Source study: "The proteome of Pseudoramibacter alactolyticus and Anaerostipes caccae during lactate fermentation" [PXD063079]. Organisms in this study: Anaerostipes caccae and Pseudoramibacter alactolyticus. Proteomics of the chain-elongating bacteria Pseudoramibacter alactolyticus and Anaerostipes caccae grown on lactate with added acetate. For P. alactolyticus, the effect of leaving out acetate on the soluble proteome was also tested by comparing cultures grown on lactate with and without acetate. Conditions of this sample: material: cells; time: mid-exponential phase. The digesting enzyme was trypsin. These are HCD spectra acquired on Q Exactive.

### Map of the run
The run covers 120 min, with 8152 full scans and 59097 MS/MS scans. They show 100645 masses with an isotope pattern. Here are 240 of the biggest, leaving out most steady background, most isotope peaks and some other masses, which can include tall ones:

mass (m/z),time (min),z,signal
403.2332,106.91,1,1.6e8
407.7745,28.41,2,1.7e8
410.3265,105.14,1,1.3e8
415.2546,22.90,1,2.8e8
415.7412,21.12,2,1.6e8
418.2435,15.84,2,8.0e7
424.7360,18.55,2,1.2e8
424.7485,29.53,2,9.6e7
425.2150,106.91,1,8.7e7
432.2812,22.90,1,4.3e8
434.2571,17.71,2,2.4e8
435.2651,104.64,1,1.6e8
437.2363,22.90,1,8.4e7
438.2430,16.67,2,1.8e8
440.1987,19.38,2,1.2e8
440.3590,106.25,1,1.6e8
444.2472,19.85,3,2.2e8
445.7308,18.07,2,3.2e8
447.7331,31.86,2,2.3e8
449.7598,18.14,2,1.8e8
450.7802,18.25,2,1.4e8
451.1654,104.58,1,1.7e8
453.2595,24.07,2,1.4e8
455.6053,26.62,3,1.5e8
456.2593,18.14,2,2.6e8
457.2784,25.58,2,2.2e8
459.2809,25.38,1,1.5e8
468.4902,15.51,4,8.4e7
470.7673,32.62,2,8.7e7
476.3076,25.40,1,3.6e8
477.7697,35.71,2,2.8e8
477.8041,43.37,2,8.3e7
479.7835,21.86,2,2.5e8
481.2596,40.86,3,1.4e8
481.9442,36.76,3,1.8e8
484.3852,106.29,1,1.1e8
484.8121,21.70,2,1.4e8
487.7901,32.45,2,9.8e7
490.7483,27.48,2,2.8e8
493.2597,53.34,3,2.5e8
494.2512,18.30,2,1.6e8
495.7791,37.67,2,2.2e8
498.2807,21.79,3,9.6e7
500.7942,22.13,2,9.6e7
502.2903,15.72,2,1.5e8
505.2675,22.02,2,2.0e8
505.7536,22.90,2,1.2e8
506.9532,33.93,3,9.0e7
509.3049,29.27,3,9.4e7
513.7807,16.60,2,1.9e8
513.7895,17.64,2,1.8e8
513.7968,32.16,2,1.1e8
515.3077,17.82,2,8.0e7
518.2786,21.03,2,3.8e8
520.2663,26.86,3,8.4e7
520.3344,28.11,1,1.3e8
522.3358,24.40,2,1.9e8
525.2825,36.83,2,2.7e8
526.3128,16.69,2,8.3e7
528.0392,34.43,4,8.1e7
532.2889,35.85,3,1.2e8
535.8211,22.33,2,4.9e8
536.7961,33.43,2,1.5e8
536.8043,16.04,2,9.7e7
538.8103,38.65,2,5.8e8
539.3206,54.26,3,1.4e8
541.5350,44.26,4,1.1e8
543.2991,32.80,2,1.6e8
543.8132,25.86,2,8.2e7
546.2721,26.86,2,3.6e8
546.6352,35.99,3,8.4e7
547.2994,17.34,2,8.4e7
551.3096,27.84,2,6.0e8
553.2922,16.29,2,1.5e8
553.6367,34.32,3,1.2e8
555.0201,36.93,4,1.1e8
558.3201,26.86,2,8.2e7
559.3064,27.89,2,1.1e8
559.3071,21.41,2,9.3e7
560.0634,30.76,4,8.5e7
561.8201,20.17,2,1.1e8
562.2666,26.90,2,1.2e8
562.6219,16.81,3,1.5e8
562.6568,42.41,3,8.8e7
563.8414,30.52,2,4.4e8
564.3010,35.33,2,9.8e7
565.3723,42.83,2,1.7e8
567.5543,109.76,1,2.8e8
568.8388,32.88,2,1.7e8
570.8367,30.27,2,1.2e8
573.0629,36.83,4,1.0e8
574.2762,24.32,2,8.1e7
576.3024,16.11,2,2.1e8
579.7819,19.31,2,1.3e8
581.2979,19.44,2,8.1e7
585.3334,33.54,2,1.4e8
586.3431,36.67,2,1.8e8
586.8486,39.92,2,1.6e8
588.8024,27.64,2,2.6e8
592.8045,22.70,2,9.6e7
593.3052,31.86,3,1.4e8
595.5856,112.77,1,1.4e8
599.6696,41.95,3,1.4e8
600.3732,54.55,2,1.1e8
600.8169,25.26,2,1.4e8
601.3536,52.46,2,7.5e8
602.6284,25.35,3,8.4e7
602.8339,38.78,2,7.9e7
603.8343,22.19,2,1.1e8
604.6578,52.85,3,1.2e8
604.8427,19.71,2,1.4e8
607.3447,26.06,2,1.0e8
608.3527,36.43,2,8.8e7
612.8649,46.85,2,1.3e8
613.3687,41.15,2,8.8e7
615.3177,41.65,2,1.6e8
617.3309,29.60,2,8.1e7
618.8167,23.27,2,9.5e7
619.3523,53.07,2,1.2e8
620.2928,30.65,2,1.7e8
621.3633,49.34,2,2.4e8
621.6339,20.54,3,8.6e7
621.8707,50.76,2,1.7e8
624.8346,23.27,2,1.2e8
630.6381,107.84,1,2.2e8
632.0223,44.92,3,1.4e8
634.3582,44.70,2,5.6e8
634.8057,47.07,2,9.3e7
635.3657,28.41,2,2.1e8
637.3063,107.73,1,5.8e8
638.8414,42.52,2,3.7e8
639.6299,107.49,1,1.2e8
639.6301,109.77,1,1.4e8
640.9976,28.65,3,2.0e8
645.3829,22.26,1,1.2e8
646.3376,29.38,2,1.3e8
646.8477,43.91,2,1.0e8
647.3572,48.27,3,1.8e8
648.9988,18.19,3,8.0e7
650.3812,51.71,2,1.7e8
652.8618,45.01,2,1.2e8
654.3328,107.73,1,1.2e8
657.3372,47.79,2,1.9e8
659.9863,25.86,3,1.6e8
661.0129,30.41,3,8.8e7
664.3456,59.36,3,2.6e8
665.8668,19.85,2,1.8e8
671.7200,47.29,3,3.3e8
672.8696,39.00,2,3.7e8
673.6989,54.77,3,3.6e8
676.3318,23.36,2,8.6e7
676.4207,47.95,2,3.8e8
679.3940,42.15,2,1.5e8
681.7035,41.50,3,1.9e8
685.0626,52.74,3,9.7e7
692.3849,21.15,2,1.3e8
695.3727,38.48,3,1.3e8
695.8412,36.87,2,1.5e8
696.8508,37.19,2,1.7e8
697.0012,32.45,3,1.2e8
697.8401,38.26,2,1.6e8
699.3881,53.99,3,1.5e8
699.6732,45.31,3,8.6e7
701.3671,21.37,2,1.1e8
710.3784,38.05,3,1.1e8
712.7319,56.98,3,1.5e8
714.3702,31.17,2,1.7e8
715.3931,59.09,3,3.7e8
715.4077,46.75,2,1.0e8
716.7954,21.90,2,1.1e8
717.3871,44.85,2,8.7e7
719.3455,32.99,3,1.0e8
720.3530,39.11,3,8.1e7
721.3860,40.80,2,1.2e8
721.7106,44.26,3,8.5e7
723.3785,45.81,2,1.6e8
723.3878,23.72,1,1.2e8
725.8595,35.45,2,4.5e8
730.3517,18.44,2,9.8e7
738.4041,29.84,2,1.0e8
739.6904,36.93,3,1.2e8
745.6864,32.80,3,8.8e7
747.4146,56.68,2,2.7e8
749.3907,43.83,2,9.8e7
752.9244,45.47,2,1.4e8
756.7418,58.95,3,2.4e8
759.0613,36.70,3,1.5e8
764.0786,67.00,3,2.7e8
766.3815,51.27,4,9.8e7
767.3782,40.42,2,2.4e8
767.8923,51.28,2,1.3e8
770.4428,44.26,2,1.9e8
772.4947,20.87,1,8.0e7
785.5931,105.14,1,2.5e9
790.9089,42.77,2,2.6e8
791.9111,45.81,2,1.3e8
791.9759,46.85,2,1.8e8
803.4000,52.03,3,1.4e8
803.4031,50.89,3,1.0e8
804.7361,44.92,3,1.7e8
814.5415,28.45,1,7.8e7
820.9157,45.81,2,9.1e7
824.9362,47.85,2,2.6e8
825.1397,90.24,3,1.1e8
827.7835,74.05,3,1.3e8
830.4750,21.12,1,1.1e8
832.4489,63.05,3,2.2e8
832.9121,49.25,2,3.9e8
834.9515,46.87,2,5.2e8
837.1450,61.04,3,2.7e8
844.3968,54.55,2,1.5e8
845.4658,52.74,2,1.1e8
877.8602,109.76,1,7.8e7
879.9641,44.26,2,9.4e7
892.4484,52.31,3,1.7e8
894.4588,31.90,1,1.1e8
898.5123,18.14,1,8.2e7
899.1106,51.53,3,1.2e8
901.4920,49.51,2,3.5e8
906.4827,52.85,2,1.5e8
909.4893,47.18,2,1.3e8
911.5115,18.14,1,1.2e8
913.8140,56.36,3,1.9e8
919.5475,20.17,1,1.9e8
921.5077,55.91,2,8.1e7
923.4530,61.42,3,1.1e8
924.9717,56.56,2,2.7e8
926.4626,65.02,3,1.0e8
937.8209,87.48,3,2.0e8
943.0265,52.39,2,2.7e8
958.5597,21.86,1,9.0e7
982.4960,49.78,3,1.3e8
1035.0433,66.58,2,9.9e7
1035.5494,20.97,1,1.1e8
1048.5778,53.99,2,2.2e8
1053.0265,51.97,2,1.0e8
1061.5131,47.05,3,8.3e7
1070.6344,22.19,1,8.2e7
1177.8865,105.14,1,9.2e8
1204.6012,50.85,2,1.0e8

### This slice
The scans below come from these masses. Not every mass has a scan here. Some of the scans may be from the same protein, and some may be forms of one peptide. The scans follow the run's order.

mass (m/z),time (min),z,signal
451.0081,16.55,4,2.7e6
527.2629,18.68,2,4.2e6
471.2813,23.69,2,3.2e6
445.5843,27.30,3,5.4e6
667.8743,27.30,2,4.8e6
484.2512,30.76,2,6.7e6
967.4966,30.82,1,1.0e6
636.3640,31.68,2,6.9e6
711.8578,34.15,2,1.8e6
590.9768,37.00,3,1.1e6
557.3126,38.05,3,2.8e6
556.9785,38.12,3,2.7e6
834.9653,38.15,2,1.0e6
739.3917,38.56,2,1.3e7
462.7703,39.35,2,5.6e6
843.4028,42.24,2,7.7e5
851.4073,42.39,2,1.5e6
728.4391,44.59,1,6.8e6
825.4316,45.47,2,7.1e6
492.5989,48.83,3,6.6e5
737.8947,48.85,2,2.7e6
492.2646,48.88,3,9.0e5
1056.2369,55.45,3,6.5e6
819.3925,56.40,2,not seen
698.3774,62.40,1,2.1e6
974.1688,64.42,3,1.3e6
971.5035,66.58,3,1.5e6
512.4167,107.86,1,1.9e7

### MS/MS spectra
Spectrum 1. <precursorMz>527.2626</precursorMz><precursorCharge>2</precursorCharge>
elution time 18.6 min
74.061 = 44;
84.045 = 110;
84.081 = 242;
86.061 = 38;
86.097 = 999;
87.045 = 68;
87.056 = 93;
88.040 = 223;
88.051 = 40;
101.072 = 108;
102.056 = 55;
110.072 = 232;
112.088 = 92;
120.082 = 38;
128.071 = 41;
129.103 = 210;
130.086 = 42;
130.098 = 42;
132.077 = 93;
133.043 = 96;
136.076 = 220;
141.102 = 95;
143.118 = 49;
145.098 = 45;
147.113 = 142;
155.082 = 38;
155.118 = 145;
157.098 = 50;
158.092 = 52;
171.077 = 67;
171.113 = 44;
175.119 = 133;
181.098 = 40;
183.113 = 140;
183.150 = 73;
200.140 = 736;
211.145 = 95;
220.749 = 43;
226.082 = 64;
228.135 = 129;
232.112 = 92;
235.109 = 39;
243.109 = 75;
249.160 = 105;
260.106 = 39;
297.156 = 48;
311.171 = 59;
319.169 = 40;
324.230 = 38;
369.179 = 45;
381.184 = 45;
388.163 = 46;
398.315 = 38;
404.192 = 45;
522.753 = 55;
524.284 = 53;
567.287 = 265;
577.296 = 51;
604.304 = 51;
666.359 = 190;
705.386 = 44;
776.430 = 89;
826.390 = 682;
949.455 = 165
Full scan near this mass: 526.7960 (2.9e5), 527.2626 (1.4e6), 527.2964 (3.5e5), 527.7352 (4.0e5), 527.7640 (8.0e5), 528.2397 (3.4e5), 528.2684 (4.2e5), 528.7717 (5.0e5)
Putative peptide: NIC[+57.0215]VYQTR
Confidence: 95%
Protein: Cof-like hydrolase (ANACAC_00388, B0MA15, Anaerostipes caccae)
Explained peaks: 86.097 -> immonium L/I, 200.140 -> a2, 826.390 -> y6, 567.287 -> y4, 136.076 -> immonium Y, 666.359 -> y5, 175.119 -> y1, 228.135 -> b2, 84.045 -> immonium Q-NH3, 101.072 -> immonium Q, 133.043 -> immonium C(cam), 87.056 -> a1, 232.112 -> internal C[+57.0215]V-CO, 112.088 -> immonium R-NH3, 158.092 -> y1-NH3, 388.163 -> b3, 74.061 -> immonium T, 260.106 -> internal C[+57.0215]V

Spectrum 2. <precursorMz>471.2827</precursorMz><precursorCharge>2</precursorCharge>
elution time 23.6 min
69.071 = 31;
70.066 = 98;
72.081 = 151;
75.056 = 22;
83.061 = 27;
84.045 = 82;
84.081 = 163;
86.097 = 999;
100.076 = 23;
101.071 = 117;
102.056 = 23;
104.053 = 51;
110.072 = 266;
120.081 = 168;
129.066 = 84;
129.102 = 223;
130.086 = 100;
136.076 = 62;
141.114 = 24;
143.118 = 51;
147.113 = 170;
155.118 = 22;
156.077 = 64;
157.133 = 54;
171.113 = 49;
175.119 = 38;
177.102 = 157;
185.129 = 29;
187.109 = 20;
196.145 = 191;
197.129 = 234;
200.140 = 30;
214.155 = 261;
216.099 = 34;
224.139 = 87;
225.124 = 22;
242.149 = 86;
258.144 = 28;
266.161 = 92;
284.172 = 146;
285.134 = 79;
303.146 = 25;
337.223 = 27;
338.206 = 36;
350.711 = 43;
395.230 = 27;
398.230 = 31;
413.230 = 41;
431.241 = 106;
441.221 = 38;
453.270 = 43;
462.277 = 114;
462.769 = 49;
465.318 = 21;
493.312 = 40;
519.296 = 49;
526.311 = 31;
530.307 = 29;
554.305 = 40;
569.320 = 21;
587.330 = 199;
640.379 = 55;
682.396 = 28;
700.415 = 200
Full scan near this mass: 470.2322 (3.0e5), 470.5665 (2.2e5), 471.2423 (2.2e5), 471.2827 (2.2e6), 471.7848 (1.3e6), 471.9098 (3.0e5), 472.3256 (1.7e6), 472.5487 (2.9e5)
Putative peptide: QILGVFHK
Confidence: 99%
Protein: Cof-like hydrolase (ANACAC_00388, B0MA15, Anaerostipes caccae)
Explained peaks: 86.097 -> immonium L/I, 110.072 -> immonium H, 214.155 -> a2, 129.102 -> y1-H2O, 700.415 -> y6, 587.330 -> y5, 147.113 -> y1, 120.081 -> immonium F, 84.081 -> immonium K-NH3, 72.081 -> immonium V, 284.172 -> y2, 101.071 -> a1, 462.277 -> prec-H2O++, 431.241 -> y3, 130.086 -> y1-NH3, 266.161 -> y2-H2O, 224.139 -> b2-H2O, 242.149 -> b2, 84.045 -> immonium Q-NH3, 285.134 -> internal FH, 640.379 -> b6-H2O, 143.118 -> internal LG-CO, 171.113 -> internal LG, 462.769 -> prec-NH3++, 350.711 -> y6++, 413.230 -> y3-H2O, 493.312 -> b5-H2O, 441.221 -> internal GVFH, 338.206 -> b3-NH3, 398.230 -> b7++, 530.307 -> y4, 395.230 -> b4-NH3, 337.223 -> b3-H2O, 225.124 -> b2-NH3

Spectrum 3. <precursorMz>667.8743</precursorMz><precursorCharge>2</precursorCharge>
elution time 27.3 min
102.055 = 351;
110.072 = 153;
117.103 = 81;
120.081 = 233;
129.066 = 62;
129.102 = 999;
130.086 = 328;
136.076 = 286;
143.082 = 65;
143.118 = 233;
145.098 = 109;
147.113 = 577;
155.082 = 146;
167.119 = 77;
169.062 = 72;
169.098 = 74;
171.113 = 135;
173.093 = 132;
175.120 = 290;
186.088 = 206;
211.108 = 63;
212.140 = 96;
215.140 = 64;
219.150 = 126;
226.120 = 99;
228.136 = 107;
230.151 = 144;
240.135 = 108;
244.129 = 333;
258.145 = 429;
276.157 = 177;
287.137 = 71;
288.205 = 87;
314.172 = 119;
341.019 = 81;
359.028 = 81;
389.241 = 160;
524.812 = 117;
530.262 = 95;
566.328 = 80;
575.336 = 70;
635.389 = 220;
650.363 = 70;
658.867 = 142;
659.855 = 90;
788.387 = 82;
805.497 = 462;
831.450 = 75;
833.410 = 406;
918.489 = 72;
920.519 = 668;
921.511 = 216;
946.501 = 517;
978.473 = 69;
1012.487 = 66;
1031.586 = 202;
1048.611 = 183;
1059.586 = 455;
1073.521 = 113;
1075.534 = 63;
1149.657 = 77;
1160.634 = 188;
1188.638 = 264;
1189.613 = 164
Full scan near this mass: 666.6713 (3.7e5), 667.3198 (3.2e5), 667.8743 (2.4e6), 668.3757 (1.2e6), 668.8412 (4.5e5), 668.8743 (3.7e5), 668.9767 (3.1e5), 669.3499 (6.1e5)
Putative peptide: ANTKDGIAYIIR
Confidence: 99%
Protein: Cof-like hydrolase (ANACAC_00388, B0MA15, Anaerostipes caccae)
Explained peaks: 920.519 -> y8, 805.497 -> y7, 175.120 -> y1, 136.076 -> immonium Y, 635.389 -> y5, 186.088 -> b2, 1031.586 -> y9-NH3, 1160.634 -> b11, 1048.611 -> y9, 658.867 -> prec-H2O++, 524.812 -> y9++, 530.262 -> b5, 288.205 -> y2, 566.328 -> y10-H2O++, 1149.657 -> y10, 169.062 -> b2-NH3, 287.137 -> b3, 575.336 -> y10++

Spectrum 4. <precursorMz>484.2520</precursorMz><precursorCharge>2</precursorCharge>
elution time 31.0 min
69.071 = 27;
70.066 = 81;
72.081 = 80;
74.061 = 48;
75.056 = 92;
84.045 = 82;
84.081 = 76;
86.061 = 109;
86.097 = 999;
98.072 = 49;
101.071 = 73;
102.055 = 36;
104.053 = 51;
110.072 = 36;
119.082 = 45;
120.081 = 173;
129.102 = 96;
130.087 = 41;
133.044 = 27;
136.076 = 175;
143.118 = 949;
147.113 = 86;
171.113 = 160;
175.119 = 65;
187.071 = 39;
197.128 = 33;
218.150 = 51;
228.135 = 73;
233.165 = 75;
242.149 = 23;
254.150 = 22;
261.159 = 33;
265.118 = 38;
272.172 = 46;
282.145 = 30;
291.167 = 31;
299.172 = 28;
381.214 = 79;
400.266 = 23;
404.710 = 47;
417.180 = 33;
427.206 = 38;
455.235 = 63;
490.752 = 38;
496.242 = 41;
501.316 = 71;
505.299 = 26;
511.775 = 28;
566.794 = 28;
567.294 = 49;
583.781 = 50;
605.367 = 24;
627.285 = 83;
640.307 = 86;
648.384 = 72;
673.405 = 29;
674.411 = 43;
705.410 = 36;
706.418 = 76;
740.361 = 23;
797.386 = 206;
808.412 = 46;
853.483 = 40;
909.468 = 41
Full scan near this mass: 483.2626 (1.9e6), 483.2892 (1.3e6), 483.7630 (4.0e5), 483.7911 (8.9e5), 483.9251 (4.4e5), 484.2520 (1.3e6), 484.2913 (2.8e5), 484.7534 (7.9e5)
Putative peptide: GIGLMDYAK
Confidence: 99%
Protein: Cof-like hydrolase (ANACAC_00388, B0MA15, Anaerostipes caccae)
Explained peaks: 86.097 -> immonium L/I, 143.118 -> a2, 797.386 -> y7, 136.076 -> immonium Y, 171.113 -> b2, 129.102 -> y1-H2O, 147.113 -> y1, 627.285 -> y5, 381.214 -> y3, 84.081 -> immonium K-NH3, 228.135 -> b3, 104.053 -> immonium M, 218.150 -> y2, 496.242 -> y4, 130.087 -> y1-NH3, 417.180 -> internal GLMD, 740.361 -> y6

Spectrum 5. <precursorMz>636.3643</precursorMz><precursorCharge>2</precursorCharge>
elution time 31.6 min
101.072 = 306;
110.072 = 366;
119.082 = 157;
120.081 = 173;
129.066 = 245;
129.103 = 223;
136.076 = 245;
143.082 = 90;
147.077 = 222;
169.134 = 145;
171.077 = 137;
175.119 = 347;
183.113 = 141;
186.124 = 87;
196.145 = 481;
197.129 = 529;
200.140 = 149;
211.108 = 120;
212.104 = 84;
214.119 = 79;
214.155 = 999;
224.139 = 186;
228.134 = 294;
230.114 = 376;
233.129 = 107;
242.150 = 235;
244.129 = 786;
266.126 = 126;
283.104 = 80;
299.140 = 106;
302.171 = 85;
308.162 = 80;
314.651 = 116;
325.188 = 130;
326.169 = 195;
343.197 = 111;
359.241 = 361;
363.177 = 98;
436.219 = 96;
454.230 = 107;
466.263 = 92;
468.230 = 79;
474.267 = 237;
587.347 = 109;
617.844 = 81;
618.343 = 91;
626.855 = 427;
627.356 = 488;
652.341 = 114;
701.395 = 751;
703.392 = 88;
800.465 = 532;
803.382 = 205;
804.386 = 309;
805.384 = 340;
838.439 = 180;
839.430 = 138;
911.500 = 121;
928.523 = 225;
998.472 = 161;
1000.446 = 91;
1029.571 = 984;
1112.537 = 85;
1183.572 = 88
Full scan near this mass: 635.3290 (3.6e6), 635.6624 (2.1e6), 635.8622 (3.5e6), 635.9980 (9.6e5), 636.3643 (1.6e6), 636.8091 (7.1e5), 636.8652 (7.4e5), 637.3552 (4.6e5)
Putative peptide: QITQVNIDAIR picked at isotope +1
Confidence: 99%
Protein: Cof-like hydrolase (ANACAC_00388, B0MA15, Anaerostipes caccae)
Explained peaks: 214.155 -> a2, 1029.571 -> y9, 701.395 -> y6, 800.465 -> y7, 627.356 -> prec-H2O++ isotope, 626.855 -> prec-H2O++, 230.114 -> internal TQ, 359.241 -> y3, 175.119 -> y1, 101.072 -> a1, 228.134 -> internal QV, 474.267 -> y4, 242.150 -> b2, 928.523 -> y8, 326.169 -> b3-NH3, 224.139 -> b2-H2O, 200.140 -> internal QV-CO, 325.188 -> b3-H2O, 911.500 -> y8-NH3, 343.197 -> b3, 587.347 -> y5, 454.230 -> b4-NH3, 186.124 -> internal VN-CO, 212.104 -> internal TQ-H2O, 214.119 -> internal VN

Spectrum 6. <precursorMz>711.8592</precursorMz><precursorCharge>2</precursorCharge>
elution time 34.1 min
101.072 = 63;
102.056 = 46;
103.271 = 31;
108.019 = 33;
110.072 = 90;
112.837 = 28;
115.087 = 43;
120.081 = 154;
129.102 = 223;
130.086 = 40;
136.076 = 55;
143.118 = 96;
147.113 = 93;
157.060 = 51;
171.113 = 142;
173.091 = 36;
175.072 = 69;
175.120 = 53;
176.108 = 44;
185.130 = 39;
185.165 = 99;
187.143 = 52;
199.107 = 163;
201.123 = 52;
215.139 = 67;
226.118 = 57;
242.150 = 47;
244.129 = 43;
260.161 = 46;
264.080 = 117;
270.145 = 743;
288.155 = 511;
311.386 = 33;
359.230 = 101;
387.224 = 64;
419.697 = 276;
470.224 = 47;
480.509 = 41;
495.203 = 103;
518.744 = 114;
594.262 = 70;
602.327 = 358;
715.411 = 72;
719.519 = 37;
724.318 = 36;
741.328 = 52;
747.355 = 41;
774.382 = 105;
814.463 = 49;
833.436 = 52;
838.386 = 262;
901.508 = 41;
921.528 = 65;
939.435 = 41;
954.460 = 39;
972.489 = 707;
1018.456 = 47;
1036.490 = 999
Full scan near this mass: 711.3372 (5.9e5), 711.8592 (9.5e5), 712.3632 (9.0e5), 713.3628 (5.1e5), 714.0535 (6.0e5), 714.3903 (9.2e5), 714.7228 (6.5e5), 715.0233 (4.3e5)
Putative peptide: SSLVPTPFSQM[+15.9949]GR
Confidence: 99%
Protein: Cof-like hydrolase (ANACAC_00388, B0MA15, Anaerostipes caccae)
Explained peaks: 1036.490 -> y9, 270.145 -> b3-H2O, 972.489 -> y9-CH4SO, 288.155 -> b3, 419.697 -> y7++, 838.386 -> y7, 199.107 -> internal PT, 120.081 -> immonium F, 171.113 -> internal PT-CO, 518.744 -> y9++, 359.230 -> a4, 594.262 -> y5, 175.072 -> b2, 387.224 -> b4, 101.072 -> immonium Q, 175.120 -> y1, 741.328 -> y6, 201.123 -> internal SL, 157.060 -> b2-H2O, 470.224 -> y8++, 260.161 -> a3, 939.435 -> y8, 724.318 -> y6-NH3

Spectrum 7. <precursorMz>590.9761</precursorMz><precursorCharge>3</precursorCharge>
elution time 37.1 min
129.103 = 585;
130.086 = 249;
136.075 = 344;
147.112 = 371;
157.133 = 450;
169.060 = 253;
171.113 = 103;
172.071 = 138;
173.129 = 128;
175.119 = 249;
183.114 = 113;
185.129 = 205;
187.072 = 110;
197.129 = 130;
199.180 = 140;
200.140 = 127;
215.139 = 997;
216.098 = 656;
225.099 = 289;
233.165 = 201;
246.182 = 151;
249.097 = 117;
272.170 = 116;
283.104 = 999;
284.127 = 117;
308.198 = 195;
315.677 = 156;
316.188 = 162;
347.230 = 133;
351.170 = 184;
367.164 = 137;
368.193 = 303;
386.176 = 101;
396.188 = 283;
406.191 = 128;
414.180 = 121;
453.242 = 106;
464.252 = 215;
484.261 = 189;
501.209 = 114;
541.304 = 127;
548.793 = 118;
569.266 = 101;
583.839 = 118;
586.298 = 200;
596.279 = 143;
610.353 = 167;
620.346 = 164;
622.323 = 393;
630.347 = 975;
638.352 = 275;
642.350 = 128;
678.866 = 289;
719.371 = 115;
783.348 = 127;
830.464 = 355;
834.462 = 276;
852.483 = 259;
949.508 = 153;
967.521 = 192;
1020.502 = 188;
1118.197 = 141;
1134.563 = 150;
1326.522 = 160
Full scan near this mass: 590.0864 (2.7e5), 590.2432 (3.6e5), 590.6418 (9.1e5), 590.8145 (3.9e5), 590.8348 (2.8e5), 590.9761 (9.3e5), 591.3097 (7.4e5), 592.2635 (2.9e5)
Putative peptide: EGNLLFEHSIPADTVK picked at isotope +1
Confidence: 99%
Protein: Cof-like hydrolase (ANACAC_00388, B0MA15, Anaerostipes caccae)
Explained peaks: 283.104 -> b3-H2O, 630.347 -> y6, 129.103 -> y1-H2O, 622.323 -> y11++, 147.112 -> y1, 830.464 -> y8, 678.866 -> y12++, 396.188 -> b4-H2O, 169.060 -> b2-H2O, 130.086 -> y1-NH3, 967.521 -> y9, 484.261 -> y9++, 315.677 -> y6++, 949.508 -> y9-H2O, 246.182 -> y2, 347.230 -> y3, 414.180 -> internal FEH, 284.127 -> internal PAD, 501.209 -> internal FEHS, 187.072 -> b2

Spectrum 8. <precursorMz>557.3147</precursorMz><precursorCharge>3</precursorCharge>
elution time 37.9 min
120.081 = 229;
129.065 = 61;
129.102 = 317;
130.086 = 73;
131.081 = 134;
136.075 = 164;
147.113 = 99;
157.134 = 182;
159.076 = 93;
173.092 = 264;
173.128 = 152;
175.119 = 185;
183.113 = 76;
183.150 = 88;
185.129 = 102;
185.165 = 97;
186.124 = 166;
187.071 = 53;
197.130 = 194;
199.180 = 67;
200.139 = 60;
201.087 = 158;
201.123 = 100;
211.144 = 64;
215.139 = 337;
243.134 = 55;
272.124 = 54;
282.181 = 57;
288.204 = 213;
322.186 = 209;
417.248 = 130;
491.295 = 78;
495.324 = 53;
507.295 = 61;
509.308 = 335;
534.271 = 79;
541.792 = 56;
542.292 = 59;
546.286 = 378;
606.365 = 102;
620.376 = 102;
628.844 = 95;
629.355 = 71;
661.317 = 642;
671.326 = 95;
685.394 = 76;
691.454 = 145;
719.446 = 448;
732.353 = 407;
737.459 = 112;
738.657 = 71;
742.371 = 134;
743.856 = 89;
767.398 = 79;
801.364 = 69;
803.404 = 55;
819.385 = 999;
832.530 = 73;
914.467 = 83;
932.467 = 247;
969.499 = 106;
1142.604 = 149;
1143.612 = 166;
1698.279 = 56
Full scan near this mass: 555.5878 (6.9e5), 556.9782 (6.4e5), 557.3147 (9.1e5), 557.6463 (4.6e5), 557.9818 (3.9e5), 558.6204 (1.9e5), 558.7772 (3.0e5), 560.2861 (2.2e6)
Putative peptide: EIGKVPLLSADEEIR picked at isotope +1
Confidence: 99%
Protein: RNA polymerase sigma factor SigA (rpoD, B0ME78, Anaerostipes caccae)
Explained peaks: 819.385 -> y7, 661.317 -> y5, 719.446 -> b7-H2O, 732.353 -> y6, 546.286 -> y4, 215.139 -> a2, 509.308 -> b5-H2O, 932.467 -> y8, 288.204 -> y2, 197.130 -> internal VP, 175.119 -> y1, 1143.612 -> y10 isotope, 186.124 -> internal GK, 173.128 -> internal LS-CO, 1142.604 -> y10, 131.081 -> internal SA-CO, 417.248 -> y3, 737.459 -> b7, 606.365 -> b6-H2O, 201.123 -> internal LS, 159.076 -> internal SA, 183.150 -> internal PL-CO, 914.467 -> y8-H2O, 183.113 -> internal LS-H2O, 685.394 -> y12++, 832.530 -> b8-H2O, 801.364 -> y7-H2O, 211.144 -> internal PL, 243.134 -> b2, 187.071 -> internal AD

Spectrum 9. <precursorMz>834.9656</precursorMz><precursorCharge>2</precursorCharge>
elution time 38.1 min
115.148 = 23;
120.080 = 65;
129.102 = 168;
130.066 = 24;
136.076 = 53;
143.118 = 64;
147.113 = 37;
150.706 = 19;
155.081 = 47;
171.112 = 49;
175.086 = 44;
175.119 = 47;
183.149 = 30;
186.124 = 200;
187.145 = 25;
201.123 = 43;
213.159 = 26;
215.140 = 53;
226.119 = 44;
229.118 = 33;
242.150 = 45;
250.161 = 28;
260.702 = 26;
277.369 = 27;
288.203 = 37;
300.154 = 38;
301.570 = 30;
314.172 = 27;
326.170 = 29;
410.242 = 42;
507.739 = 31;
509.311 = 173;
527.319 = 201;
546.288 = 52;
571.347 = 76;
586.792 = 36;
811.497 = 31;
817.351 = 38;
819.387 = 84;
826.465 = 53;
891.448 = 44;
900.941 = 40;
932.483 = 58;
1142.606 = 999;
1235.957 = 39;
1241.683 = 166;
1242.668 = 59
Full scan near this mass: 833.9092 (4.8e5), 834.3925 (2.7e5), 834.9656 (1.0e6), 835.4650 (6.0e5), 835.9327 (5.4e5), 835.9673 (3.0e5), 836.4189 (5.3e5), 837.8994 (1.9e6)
Putative peptide: EIGKVPLLSADEEIR
Confidence: 99%
Protein: RNA polymerase sigma factor SigA (rpoD, B0ME78, Anaerostipes caccae)
Explained peaks: 1142.606 -> y10, 527.319 -> b5, 186.124 -> internal GK, 509.311 -> b5-H2O, 1241.683 -> y11, 819.387 -> y7, 143.118 -> internal IG-CO, 215.140 -> a2, 546.288 -> y4, 171.112 -> internal IG, 175.119 -> y1, 201.123 -> internal LS, 410.242 -> b4-H2O, 300.154 -> b3, 288.203 -> y2

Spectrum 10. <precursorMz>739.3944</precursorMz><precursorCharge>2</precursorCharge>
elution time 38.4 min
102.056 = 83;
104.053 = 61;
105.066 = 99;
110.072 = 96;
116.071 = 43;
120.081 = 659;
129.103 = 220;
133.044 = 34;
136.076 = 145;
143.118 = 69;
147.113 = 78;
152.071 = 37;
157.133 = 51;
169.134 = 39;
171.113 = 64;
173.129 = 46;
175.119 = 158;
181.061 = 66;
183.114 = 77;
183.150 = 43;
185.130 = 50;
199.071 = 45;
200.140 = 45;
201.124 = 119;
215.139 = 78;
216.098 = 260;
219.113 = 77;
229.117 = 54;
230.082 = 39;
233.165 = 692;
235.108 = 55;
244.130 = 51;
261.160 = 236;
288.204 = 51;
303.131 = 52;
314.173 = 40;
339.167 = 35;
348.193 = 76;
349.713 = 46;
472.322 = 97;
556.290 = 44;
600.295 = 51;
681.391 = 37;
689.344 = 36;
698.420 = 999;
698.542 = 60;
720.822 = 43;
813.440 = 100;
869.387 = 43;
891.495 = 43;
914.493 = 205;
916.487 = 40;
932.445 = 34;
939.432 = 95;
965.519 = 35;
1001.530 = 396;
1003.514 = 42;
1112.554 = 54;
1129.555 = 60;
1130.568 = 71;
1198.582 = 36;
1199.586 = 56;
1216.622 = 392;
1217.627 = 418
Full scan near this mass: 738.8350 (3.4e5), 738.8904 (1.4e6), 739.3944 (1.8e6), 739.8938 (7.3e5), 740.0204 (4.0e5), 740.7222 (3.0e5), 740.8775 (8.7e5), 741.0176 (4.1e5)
Putative peptide: FISQSTDPEALLR picked at isotope +1
Confidence: 99%
Protein: Cof-like hydrolase (ANACAC_00388, B0MA15, Anaerostipes caccae)
Explained peaks: 698.420 -> y6, 233.165 -> a2, 120.081 -> immonium F, 1217.627 -> y11 isotope, 1001.530 -> y9, 1216.622 -> y11, 216.098 -> internal SQ, 261.160 -> b2, 914.493 -> y8, 175.119 -> y1, 201.124 -> internal IS, 813.440 -> y7, 472.322 -> y4, 102.056 -> immonium E, 183.114 -> internal IS-H2O, 348.193 -> b3, 1199.586 -> y11-NH3, 1112.554 -> y10-NH3, 303.131 -> internal SQS, 157.133 -> internal AL-CO, 600.295 -> y11-NH3++, 288.204 -> y2, 185.130 -> internal AL, 349.713 -> y6++, 173.129 -> internal IS-CO, 556.290 -> y10-H2O++, 314.173 -> internal EAL, 681.391 -> y6-NH3

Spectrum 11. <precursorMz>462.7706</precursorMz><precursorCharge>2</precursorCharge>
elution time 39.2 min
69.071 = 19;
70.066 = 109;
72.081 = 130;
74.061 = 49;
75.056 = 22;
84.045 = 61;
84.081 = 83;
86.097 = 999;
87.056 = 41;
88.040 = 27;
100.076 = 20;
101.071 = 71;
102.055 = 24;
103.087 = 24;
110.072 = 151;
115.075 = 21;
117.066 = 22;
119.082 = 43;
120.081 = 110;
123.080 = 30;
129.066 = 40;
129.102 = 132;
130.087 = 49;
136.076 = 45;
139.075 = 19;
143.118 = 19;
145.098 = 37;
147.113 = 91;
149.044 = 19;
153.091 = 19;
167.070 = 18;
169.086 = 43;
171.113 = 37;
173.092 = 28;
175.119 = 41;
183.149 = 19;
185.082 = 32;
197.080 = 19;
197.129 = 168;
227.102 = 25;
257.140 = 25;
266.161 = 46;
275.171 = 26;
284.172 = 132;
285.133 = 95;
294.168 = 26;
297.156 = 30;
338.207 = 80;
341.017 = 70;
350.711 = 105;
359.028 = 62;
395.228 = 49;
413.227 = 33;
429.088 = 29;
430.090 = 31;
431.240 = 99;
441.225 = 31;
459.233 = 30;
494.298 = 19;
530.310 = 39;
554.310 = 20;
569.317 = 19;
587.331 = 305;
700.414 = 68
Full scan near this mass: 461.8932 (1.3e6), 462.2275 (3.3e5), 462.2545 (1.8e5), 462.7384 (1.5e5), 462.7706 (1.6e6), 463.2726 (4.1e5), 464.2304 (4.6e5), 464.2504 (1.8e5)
Compared with scan 2, this peptide measures about 17.02 Da lighter. Recurring here: that scan's y1, y2, y3, y4, y5, y6 and y6++.
Putative peptide: [-17.0265]-QILGVFHK
Confidence: 99%
Protein: Cof-like hydrolase (ANACAC_00388, B0MA15, Anaerostipes caccae)
Explained peaks: 86.097 -> immonium L/I, 587.331 -> y5, 197.129 -> a2, 110.072 -> immonium H, 129.102 -> y1-H2O, 284.172 -> y2, 72.081 -> immonium V, 120.081 -> immonium F, 350.711 -> y6++, 431.240 -> y3, 285.133 -> internal FH, 147.113 -> y1, 84.081 -> immonium K-NH3, 338.207 -> b3, 101.071 -> immonium Q, 700.414 -> y6, 84.045 -> a1, 395.228 -> b4, 130.087 -> y1-NH3, 266.161 -> y2-H2O, 530.310 -> y4, 171.113 -> internal LG, 413.227 -> y3-H2O, 441.225 -> internal GVFH, 294.168 -> y5++, 257.140 -> internal FH-CO, 494.298 -> b5, 143.118 -> internal LG-CO

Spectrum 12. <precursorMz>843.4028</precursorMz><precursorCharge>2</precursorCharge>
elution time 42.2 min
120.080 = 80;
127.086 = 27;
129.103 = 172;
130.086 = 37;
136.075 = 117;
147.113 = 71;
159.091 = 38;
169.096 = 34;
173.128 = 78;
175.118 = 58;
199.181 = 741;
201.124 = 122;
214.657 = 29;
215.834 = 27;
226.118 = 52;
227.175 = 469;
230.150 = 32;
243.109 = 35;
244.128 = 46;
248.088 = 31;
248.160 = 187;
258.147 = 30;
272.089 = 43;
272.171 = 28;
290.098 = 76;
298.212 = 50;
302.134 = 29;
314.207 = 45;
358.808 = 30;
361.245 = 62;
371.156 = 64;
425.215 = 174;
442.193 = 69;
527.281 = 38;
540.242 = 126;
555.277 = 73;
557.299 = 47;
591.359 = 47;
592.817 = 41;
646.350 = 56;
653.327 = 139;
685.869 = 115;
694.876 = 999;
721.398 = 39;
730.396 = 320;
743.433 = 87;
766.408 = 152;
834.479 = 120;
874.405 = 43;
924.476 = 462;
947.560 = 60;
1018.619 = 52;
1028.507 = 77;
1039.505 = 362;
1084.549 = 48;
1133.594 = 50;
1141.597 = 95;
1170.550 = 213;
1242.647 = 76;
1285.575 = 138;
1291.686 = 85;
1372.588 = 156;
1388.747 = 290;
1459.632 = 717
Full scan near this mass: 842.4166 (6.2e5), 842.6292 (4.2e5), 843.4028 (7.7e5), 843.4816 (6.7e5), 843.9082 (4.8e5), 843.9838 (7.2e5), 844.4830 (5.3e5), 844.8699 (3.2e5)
Putative peptide: LISSDMDGTLLDSYR
Confidence: 90%
Protein: Cof-like hydrolase (ANACAC_00388, B0MA15, Anaerostipes caccae)
Explained peaks: 199.181 -> a2, 1459.632 -> y13, 227.175 -> b2, 924.476 -> y8, 1039.505 -> y9, 1170.550 -> y10, 425.215 -> y3, 1372.588 -> y12, 766.408 -> y6, 653.327 -> y5, 1285.575 -> y11, 540.242 -> y4, 201.124 -> internal IS, 136.075 -> immonium Y, 173.128 -> internal IS-CO, 290.098 -> internal SSD, 175.118 -> y1, 314.207 -> b3, 272.089 -> internal SSD-H2O
Further peaks fit a co-eluting peptide: LLAPGTDAIKDMVITK, charge 2, m/z 843.48; its peaks: 147.113 -> y1, 248.160 -> y2, 298.212 -> b3, 361.245 -> y3, 834.479 -> y7, 947.560 -> y8, 1291.686 -> y12, 1388.747 -> y13

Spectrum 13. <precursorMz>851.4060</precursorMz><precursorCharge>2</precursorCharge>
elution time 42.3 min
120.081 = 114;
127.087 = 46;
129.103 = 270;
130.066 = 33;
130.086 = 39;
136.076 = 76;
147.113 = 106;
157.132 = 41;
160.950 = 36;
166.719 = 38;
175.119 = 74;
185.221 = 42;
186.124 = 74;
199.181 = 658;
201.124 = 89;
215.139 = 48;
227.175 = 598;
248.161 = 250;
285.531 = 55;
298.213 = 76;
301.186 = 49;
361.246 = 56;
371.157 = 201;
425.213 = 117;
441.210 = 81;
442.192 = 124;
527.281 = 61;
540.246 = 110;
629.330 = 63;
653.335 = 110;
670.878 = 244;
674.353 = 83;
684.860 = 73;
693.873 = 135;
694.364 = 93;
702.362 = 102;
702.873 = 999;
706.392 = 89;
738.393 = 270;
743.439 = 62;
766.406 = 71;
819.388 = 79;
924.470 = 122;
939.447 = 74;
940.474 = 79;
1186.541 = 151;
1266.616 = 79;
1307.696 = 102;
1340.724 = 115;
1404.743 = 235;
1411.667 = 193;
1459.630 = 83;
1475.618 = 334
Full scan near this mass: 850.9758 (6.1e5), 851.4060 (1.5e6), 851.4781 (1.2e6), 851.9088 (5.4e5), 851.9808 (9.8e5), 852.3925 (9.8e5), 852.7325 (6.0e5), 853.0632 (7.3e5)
Relative to scan 12, this peptide measures about 16.01 Da heavier. Recurring here: scan 12's b2, y1, y3, y4, y5, y6 and y8. Moved by the same mass: that scan's y10 to 1186.541, y13 to 1475.618.
Putative peptide: LISSDM[+15.9949]DGTLLDSYR
Confidence: 99%
Protein: Cof-like hydrolase (ANACAC_00388, B0MA15, Anaerostipes caccae)
Explained peaks: 199.181 -> a2, 227.175 -> b2, 1475.618 -> y13, 1186.541 -> y10, 924.470 -> y8, 425.213 -> y3, 653.335 -> y5, 540.246 -> y4, 136.076 -> immonium Y, 175.119 -> y1, 766.406 -> y6

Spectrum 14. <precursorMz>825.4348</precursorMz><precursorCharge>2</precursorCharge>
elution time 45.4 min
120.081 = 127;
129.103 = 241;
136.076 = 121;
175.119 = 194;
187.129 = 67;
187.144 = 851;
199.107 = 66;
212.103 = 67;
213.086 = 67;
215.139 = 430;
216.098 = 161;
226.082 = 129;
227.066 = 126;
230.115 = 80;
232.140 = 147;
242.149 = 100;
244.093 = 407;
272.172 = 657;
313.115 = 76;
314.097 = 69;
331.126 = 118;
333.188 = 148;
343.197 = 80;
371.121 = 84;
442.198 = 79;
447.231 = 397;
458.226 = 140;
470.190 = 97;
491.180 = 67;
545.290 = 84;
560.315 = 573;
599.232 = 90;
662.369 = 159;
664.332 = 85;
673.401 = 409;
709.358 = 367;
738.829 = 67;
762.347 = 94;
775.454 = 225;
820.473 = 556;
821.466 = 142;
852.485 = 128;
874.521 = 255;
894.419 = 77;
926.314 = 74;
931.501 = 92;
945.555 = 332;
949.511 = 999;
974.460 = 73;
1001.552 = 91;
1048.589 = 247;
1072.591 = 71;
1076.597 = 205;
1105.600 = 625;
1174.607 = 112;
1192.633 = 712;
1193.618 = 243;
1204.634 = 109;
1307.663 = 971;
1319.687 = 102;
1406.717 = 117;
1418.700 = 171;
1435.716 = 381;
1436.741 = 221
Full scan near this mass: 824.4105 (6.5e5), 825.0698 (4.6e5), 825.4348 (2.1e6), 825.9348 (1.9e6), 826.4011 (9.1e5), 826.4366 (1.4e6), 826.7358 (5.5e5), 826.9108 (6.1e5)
Putative peptide: TLQDSGVEFIINTGR
Confidence: 90%
Protein: Cof-like hydrolase (ANACAC_00388, B0MA15, Anaerostipes caccae)
Explained peaks: 949.511 -> y8, 1307.663 -> y12, 187.144 -> a2, 1192.633 -> y11, 1105.600 -> y10, 560.315 -> y5, 820.473 -> y7, 215.139 -> b2, 673.401 -> y6, 244.093 -> internal QD, 447.231 -> y4, 1435.716 -> y13, 709.358 -> y13-H2O++, 1048.589 -> y9, 175.119 -> y1, 216.098 -> internal NT, 333.188 -> y3, 232.140 -> y2, 458.226 -> b4, 120.081 -> immonium F, 331.126 -> internal QDS, 242.149 -> internal LQ, 931.501 -> y8-H2O, 343.197 -> b3, 313.115 -> internal QDS-H2O

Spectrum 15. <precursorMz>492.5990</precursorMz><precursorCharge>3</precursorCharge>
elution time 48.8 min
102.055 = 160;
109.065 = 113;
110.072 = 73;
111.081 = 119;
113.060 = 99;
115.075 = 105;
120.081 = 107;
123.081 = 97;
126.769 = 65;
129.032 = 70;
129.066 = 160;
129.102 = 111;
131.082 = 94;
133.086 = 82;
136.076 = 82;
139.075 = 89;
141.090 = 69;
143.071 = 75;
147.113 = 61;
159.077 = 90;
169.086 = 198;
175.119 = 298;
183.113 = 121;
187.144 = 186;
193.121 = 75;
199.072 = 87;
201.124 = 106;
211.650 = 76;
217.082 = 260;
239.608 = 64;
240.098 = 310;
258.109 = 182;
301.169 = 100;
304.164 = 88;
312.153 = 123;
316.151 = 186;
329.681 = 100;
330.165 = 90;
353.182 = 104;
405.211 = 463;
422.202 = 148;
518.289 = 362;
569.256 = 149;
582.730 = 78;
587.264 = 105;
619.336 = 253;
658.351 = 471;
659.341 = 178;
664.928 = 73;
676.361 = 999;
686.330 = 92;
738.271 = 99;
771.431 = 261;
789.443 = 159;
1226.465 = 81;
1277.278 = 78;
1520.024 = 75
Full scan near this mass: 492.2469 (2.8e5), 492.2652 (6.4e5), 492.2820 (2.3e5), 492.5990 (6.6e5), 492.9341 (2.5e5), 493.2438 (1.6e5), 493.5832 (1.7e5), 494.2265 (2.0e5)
Putative peptide: EQLSEVLGTLTER picked at isotope +1
Confidence: 99%
Protein: RNA polymerase sigma factor SigA (rpoD, B0ME78, Anaerostipes caccae)
Explained peaks: 676.361 -> y6, 658.351 -> y6-H2O, 405.211 -> y3, 518.289 -> y4, 240.098 -> b2-H2O, 175.119 -> y1, 771.431 -> y7-H2O, 217.082 -> internal SE, 619.336 -> y5, 316.151 -> internal SEV, 258.109 -> b2, 659.341 -> y6-NH3, 102.055 -> a1, 789.443 -> y7, 569.256 -> b5-H2O, 183.113 -> internal LS-H2O, 201.124 -> internal LS, 587.264 -> b5, 353.182 -> b3-H2O, 329.681 -> y6-H2O++, 301.169 -> y5-H2O++, 131.082 -> internal GT-CO, 686.330 -> b6, 159.077 -> internal GT, 330.165 -> y6-NH3++, 304.164 -> y2, 199.072 -> internal SE-H2O

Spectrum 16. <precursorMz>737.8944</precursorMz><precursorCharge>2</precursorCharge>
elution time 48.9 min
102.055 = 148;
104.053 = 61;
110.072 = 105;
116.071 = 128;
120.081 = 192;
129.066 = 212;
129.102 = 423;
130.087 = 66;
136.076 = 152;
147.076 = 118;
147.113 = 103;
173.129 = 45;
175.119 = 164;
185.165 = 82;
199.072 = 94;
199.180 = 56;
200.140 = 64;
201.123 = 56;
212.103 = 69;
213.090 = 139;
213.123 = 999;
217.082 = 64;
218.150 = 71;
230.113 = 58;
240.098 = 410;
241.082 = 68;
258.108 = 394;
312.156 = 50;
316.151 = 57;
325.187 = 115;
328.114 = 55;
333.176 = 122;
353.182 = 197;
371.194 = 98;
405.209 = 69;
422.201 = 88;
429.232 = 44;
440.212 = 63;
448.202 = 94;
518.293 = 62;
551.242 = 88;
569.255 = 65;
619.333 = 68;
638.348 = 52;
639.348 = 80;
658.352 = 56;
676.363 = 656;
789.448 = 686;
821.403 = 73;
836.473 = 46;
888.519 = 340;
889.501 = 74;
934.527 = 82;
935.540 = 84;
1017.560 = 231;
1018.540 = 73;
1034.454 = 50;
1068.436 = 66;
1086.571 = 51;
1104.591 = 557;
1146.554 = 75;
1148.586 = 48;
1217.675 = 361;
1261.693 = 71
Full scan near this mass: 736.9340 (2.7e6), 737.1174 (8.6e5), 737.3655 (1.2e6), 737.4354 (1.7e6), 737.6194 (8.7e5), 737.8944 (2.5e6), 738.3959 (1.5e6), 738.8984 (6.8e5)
Putative peptide: EQLSEVLGTLTER
Confidence: 99%
Protein: RNA polymerase sigma factor SigA (rpoD, B0ME78, Anaerostipes caccae)
Explained peaks: 789.448 -> y7, 676.363 -> y6, 1104.591 -> y10, 240.098 -> b2-H2O, 258.108 -> b2, 1217.675 -> y11, 888.519 -> y8, 1017.560 -> y9, 353.182 -> b3-H2O, 175.119 -> y1, 102.055 -> a1, 371.194 -> b3, 199.072 -> internal SE-H2O, 405.209 -> y3, 241.082 -> b2-NH3, 569.255 -> b5-H2O, 217.082 -> internal SE, 440.212 -> b4-H2O, 518.293 -> y4, 230.113 -> a2, 316.151 -> internal SEV, 201.123 -> internal LS, 658.352 -> y6-H2O, 1086.571 -> y10-H2O, 173.129 -> internal LS-CO, 429.232 -> internal LSEV

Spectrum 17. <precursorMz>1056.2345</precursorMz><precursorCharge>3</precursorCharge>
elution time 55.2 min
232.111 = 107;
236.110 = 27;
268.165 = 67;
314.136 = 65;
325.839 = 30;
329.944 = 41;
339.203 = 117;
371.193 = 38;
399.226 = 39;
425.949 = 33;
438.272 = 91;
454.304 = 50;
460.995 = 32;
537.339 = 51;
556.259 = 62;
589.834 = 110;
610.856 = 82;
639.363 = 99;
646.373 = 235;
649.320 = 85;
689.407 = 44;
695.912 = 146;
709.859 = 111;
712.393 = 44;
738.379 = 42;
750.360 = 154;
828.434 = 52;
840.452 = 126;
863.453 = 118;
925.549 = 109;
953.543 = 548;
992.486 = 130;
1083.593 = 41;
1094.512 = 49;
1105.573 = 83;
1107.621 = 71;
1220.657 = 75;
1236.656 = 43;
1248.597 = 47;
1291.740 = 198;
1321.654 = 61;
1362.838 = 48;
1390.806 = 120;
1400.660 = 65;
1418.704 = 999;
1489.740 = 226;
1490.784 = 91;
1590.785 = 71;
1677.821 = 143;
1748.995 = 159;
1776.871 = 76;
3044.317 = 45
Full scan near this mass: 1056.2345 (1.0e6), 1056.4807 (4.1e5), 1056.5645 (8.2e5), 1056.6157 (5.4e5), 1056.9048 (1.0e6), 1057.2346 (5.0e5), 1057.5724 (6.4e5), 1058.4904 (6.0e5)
Putative peptide: LRAELEQIPGLAVVSTAPTDIEITSSEAQK
Confidence: 99%
Protein: Cof-like hydrolase (ANACAC_00388, B0MA15, Anaerostipes caccae)
Explained peaks: 1418.704 -> y13, 953.543 -> b8, 646.373 -> b12++, 1489.740 -> y14, 1291.740 -> b12, 1748.995 -> b17, 750.360 -> y7, 695.912 -> b13++, 1677.821 -> y16, 992.486 -> y9, 840.452 -> b7, 1390.806 -> b13, 863.453 -> y8, 339.203 -> internal QIP, 709.859 -> y13++, 925.549 -> a8, 438.272 -> internal PGLAV, 649.320 -> y6, 1105.573 -> y10, 610.856 -> b11++, 1776.871 -> y17, 1590.785 -> y15, 1107.621 -> b10, 268.165 -> internal IPG, 314.136 -> internal PTD, 556.259 -> internal PTDIE, 1321.654 -> y12, 537.339 -> internal PGLAVV, 712.393 -> b6, 371.193 -> internal LEQ

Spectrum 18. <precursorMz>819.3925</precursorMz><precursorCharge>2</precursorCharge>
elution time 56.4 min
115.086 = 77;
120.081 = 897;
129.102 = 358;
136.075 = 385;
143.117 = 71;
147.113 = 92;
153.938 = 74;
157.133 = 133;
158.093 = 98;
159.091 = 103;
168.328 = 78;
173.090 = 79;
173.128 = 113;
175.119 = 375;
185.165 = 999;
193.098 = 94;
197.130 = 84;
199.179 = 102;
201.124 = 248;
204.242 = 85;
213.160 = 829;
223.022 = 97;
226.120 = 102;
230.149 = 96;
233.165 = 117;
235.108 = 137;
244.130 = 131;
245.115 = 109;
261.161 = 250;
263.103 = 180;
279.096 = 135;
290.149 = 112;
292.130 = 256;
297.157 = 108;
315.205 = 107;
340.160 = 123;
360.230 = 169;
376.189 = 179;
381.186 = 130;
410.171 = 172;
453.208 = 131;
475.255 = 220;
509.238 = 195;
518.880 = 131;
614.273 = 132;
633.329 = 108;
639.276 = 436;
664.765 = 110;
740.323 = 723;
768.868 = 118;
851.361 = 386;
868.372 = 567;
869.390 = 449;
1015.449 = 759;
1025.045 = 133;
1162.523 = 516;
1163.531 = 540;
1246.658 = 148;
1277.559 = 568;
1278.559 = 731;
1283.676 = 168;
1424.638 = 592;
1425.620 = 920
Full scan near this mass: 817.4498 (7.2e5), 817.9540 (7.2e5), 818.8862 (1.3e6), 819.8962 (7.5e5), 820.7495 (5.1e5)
Putative peptide: VLFDFFQTGEYDR picked at isotope +1
Confidence: 90%
Protein: Threonine synthase (thrC, B0MBY8, Anaerostipes caccae)
Explained peaks: 185.165 -> a2, 120.081 -> immonium F, 213.160 -> b2, 1015.449 -> y8, 1278.559 -> y10 isotope, 740.323 -> y6, 1424.638 -> y11, 1277.559 -> y10, 868.372 -> y7, 1163.531 -> y9 isotope, 1162.523 -> y9, 639.276 -> y5, 851.361 -> y7-NH3, 136.075 -> immonium Y, 175.119 -> y1, 261.161 -> internal LF, 475.255 -> b4, 263.103 -> internal FD, 376.189 -> internal LFD, 410.171 -> internal FDF, 360.230 -> b3, 235.108 -> internal FD-CO, 279.096 -> internal YD, 453.208 -> y3, 233.165 -> internal LF-CO, 290.149 -> y2, 158.093 -> y1-NH3

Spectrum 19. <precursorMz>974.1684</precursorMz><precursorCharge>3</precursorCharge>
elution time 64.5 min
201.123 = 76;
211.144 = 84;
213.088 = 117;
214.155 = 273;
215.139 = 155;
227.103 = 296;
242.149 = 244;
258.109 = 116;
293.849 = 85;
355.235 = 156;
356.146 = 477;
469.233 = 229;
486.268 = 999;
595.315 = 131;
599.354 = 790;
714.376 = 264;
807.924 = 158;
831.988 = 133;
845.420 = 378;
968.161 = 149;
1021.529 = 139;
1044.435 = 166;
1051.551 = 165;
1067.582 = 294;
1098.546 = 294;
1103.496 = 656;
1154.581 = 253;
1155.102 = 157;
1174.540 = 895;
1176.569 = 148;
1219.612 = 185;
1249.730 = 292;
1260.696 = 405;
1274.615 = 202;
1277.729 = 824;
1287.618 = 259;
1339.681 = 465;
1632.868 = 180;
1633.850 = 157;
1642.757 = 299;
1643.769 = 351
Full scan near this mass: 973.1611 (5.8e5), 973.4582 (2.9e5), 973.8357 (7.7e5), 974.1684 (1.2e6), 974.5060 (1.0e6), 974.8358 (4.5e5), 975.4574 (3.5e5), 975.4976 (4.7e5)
Putative peptide: QLLQELGREPLPEEIAEEMDIPVDR picked at isotope +1
Confidence: 99%
Protein: RNA polymerase sigma factor SigA (rpoD, B0ME78, Anaerostipes caccae)
Explained peaks: 486.268 -> y4, 1174.540 -> y10, 1277.729 -> b11, 599.354 -> y5, 1103.496 -> y9, 356.146 -> internal PEE, 1339.681 -> y23++, 1260.696 -> b11-NH3, 845.420 -> y7, 1643.769 -> y14 isotope, 1642.757 -> y14, 227.103 -> internal EP, 1067.582 -> b9, 1249.730 -> a11, 214.155 -> a2, 714.376 -> y6, 1287.618 -> y11, 1154.581 -> y20++, 242.149 -> b2, 469.233 -> y4-NH3, 1274.615 -> y22-NH3++, 1632.868 -> b14, 807.924 -> b14-H2O++, 355.235 -> b3, 968.161 -> prec-NH3+++, 595.315 -> b5-NH3, 258.109 -> internal QE, 211.144 -> internal PL

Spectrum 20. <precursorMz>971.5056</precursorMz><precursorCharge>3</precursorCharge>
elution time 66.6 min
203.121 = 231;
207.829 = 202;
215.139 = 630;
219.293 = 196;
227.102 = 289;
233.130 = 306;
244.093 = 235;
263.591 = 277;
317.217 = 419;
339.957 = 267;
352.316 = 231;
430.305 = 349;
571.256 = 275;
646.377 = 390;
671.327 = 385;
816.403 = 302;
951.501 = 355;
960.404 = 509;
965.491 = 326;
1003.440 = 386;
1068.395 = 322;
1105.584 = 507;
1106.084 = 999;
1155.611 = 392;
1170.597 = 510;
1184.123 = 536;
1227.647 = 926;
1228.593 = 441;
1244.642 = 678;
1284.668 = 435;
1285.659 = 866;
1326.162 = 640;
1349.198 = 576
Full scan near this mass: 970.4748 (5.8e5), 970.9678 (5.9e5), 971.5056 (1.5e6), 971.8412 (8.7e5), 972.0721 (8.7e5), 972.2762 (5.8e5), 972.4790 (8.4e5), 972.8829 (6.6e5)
Putative peptide: TLQDSGVEFIINTGREYQNVTDILGK picked at isotope +2
Confidence: 30%
Alternatives: TLQDSGVEFIINTGREYQN[+0.9840]VTDILGK picked at isotope +1 10%; TLQDSGVEFIIN[+0.9840]TGREYQNVTDILGK picked at isotope +1 10%; anything else 50%
Protein: Cof-like hydrolase (ANACAC_00388, B0MA15, Anaerostipes caccae), if the peptide is right
Explained peaks (best match): 1106.084 -> y19++ isotope, 215.139 -> b2, 1105.584 -> y19++, 1284.668 -> y23++, 317.217 -> y3, 646.377 -> y6, 430.305 -> y4

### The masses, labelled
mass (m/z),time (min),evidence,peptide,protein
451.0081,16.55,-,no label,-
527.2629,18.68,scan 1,NIC[+57.0215]VYQTR,Cof-like hydrolase (B0MA15)
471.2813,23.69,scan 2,QILGVFHK,Cof-like hydrolase (B0MA15)
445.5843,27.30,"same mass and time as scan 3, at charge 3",ANTKDGIAYIIR,Cof-like hydrolase (B0MA15)
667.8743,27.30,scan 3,ANTKDGIAYIIR,Cof-like hydrolase (B0MA15)
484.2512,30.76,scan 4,GIGLMDYAK,Cof-like hydrolase (B0MA15)
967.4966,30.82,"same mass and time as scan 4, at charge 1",GIGLMDYAK,Cof-like hydrolase (B0MA15)
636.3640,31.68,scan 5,QITQVNIDAIR picked at isotope +1,Cof-like hydrolase (B0MA15)
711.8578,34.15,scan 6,SSLVPTPFSQM[+15.9949]GR,Cof-like hydrolase (B0MA15)
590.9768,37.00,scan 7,EGNLLFEHSIPADTVK picked at isotope +1,Cof-like hydrolase (B0MA15)
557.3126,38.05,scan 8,EIGKVPLLSADEEIR picked at isotope +1,rpoD
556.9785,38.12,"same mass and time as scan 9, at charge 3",EIGKVPLLSADEEIR,rpoD
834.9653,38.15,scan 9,EIGKVPLLSADEEIR,rpoD
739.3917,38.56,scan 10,FISQSTDPEALLR picked at isotope +1,Cof-like hydrolase (B0MA15)
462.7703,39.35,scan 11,[-17.0265]-QILGVFHK,Cof-like hydrolase (B0MA15)
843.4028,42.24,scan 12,LISSDMDGTLLDSYR,Cof-like hydrolase (B0MA15)
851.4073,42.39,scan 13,LISSDM[+15.9949]DGTLLDSYR,Cof-like hydrolase (B0MA15)
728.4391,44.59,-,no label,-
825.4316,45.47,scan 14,TLQDSGVEFIINTGR,Cof-like hydrolase (B0MA15)
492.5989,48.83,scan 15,EQLSEVLGTLTER picked at isotope +1,rpoD
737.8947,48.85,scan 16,EQLSEVLGTLTER,rpoD
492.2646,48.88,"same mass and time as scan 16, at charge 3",EQLSEVLGTLTER,rpoD
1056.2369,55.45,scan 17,LRAELEQIPGLAVVSTAPTDIEITSSEAQK,Cof-like hydrolase (B0MA15)
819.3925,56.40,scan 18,VLFDFFQTGEYDR picked at isotope +1,thrC
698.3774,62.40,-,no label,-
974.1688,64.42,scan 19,QLLQELGREPLPEEIAEEMDIPVDR picked at isotope +1,rpoD
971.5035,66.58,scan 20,TLQDSGVEFIINTGREYQNVTDILGK picked at isotope +2 (only a guess),"Cof-like hydrolase (B0MA15), if the peptide is right"
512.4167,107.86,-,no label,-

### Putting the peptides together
- Scans 1, 2, 3, 4, 5, 6, 7, 10, 11, 12, 13, 14 and 17: 11 peptides of Cof-like hydrolase (ANACAC_00388, B0MA15, Anaerostipes caccae). These scans cover residues 4-44, 74-110, 171-222 and 263-282 of its 294 residues. Scan 20 may belong here too.
- Scans 8, 9, 15, 16 and 19: 3 peptides of RNA polymerase sigma factor SigA (rpoD, B0ME78, Anaerostipes caccae). These scans cover residues 107-121, 227-251 and 300-312 of its 370 residues.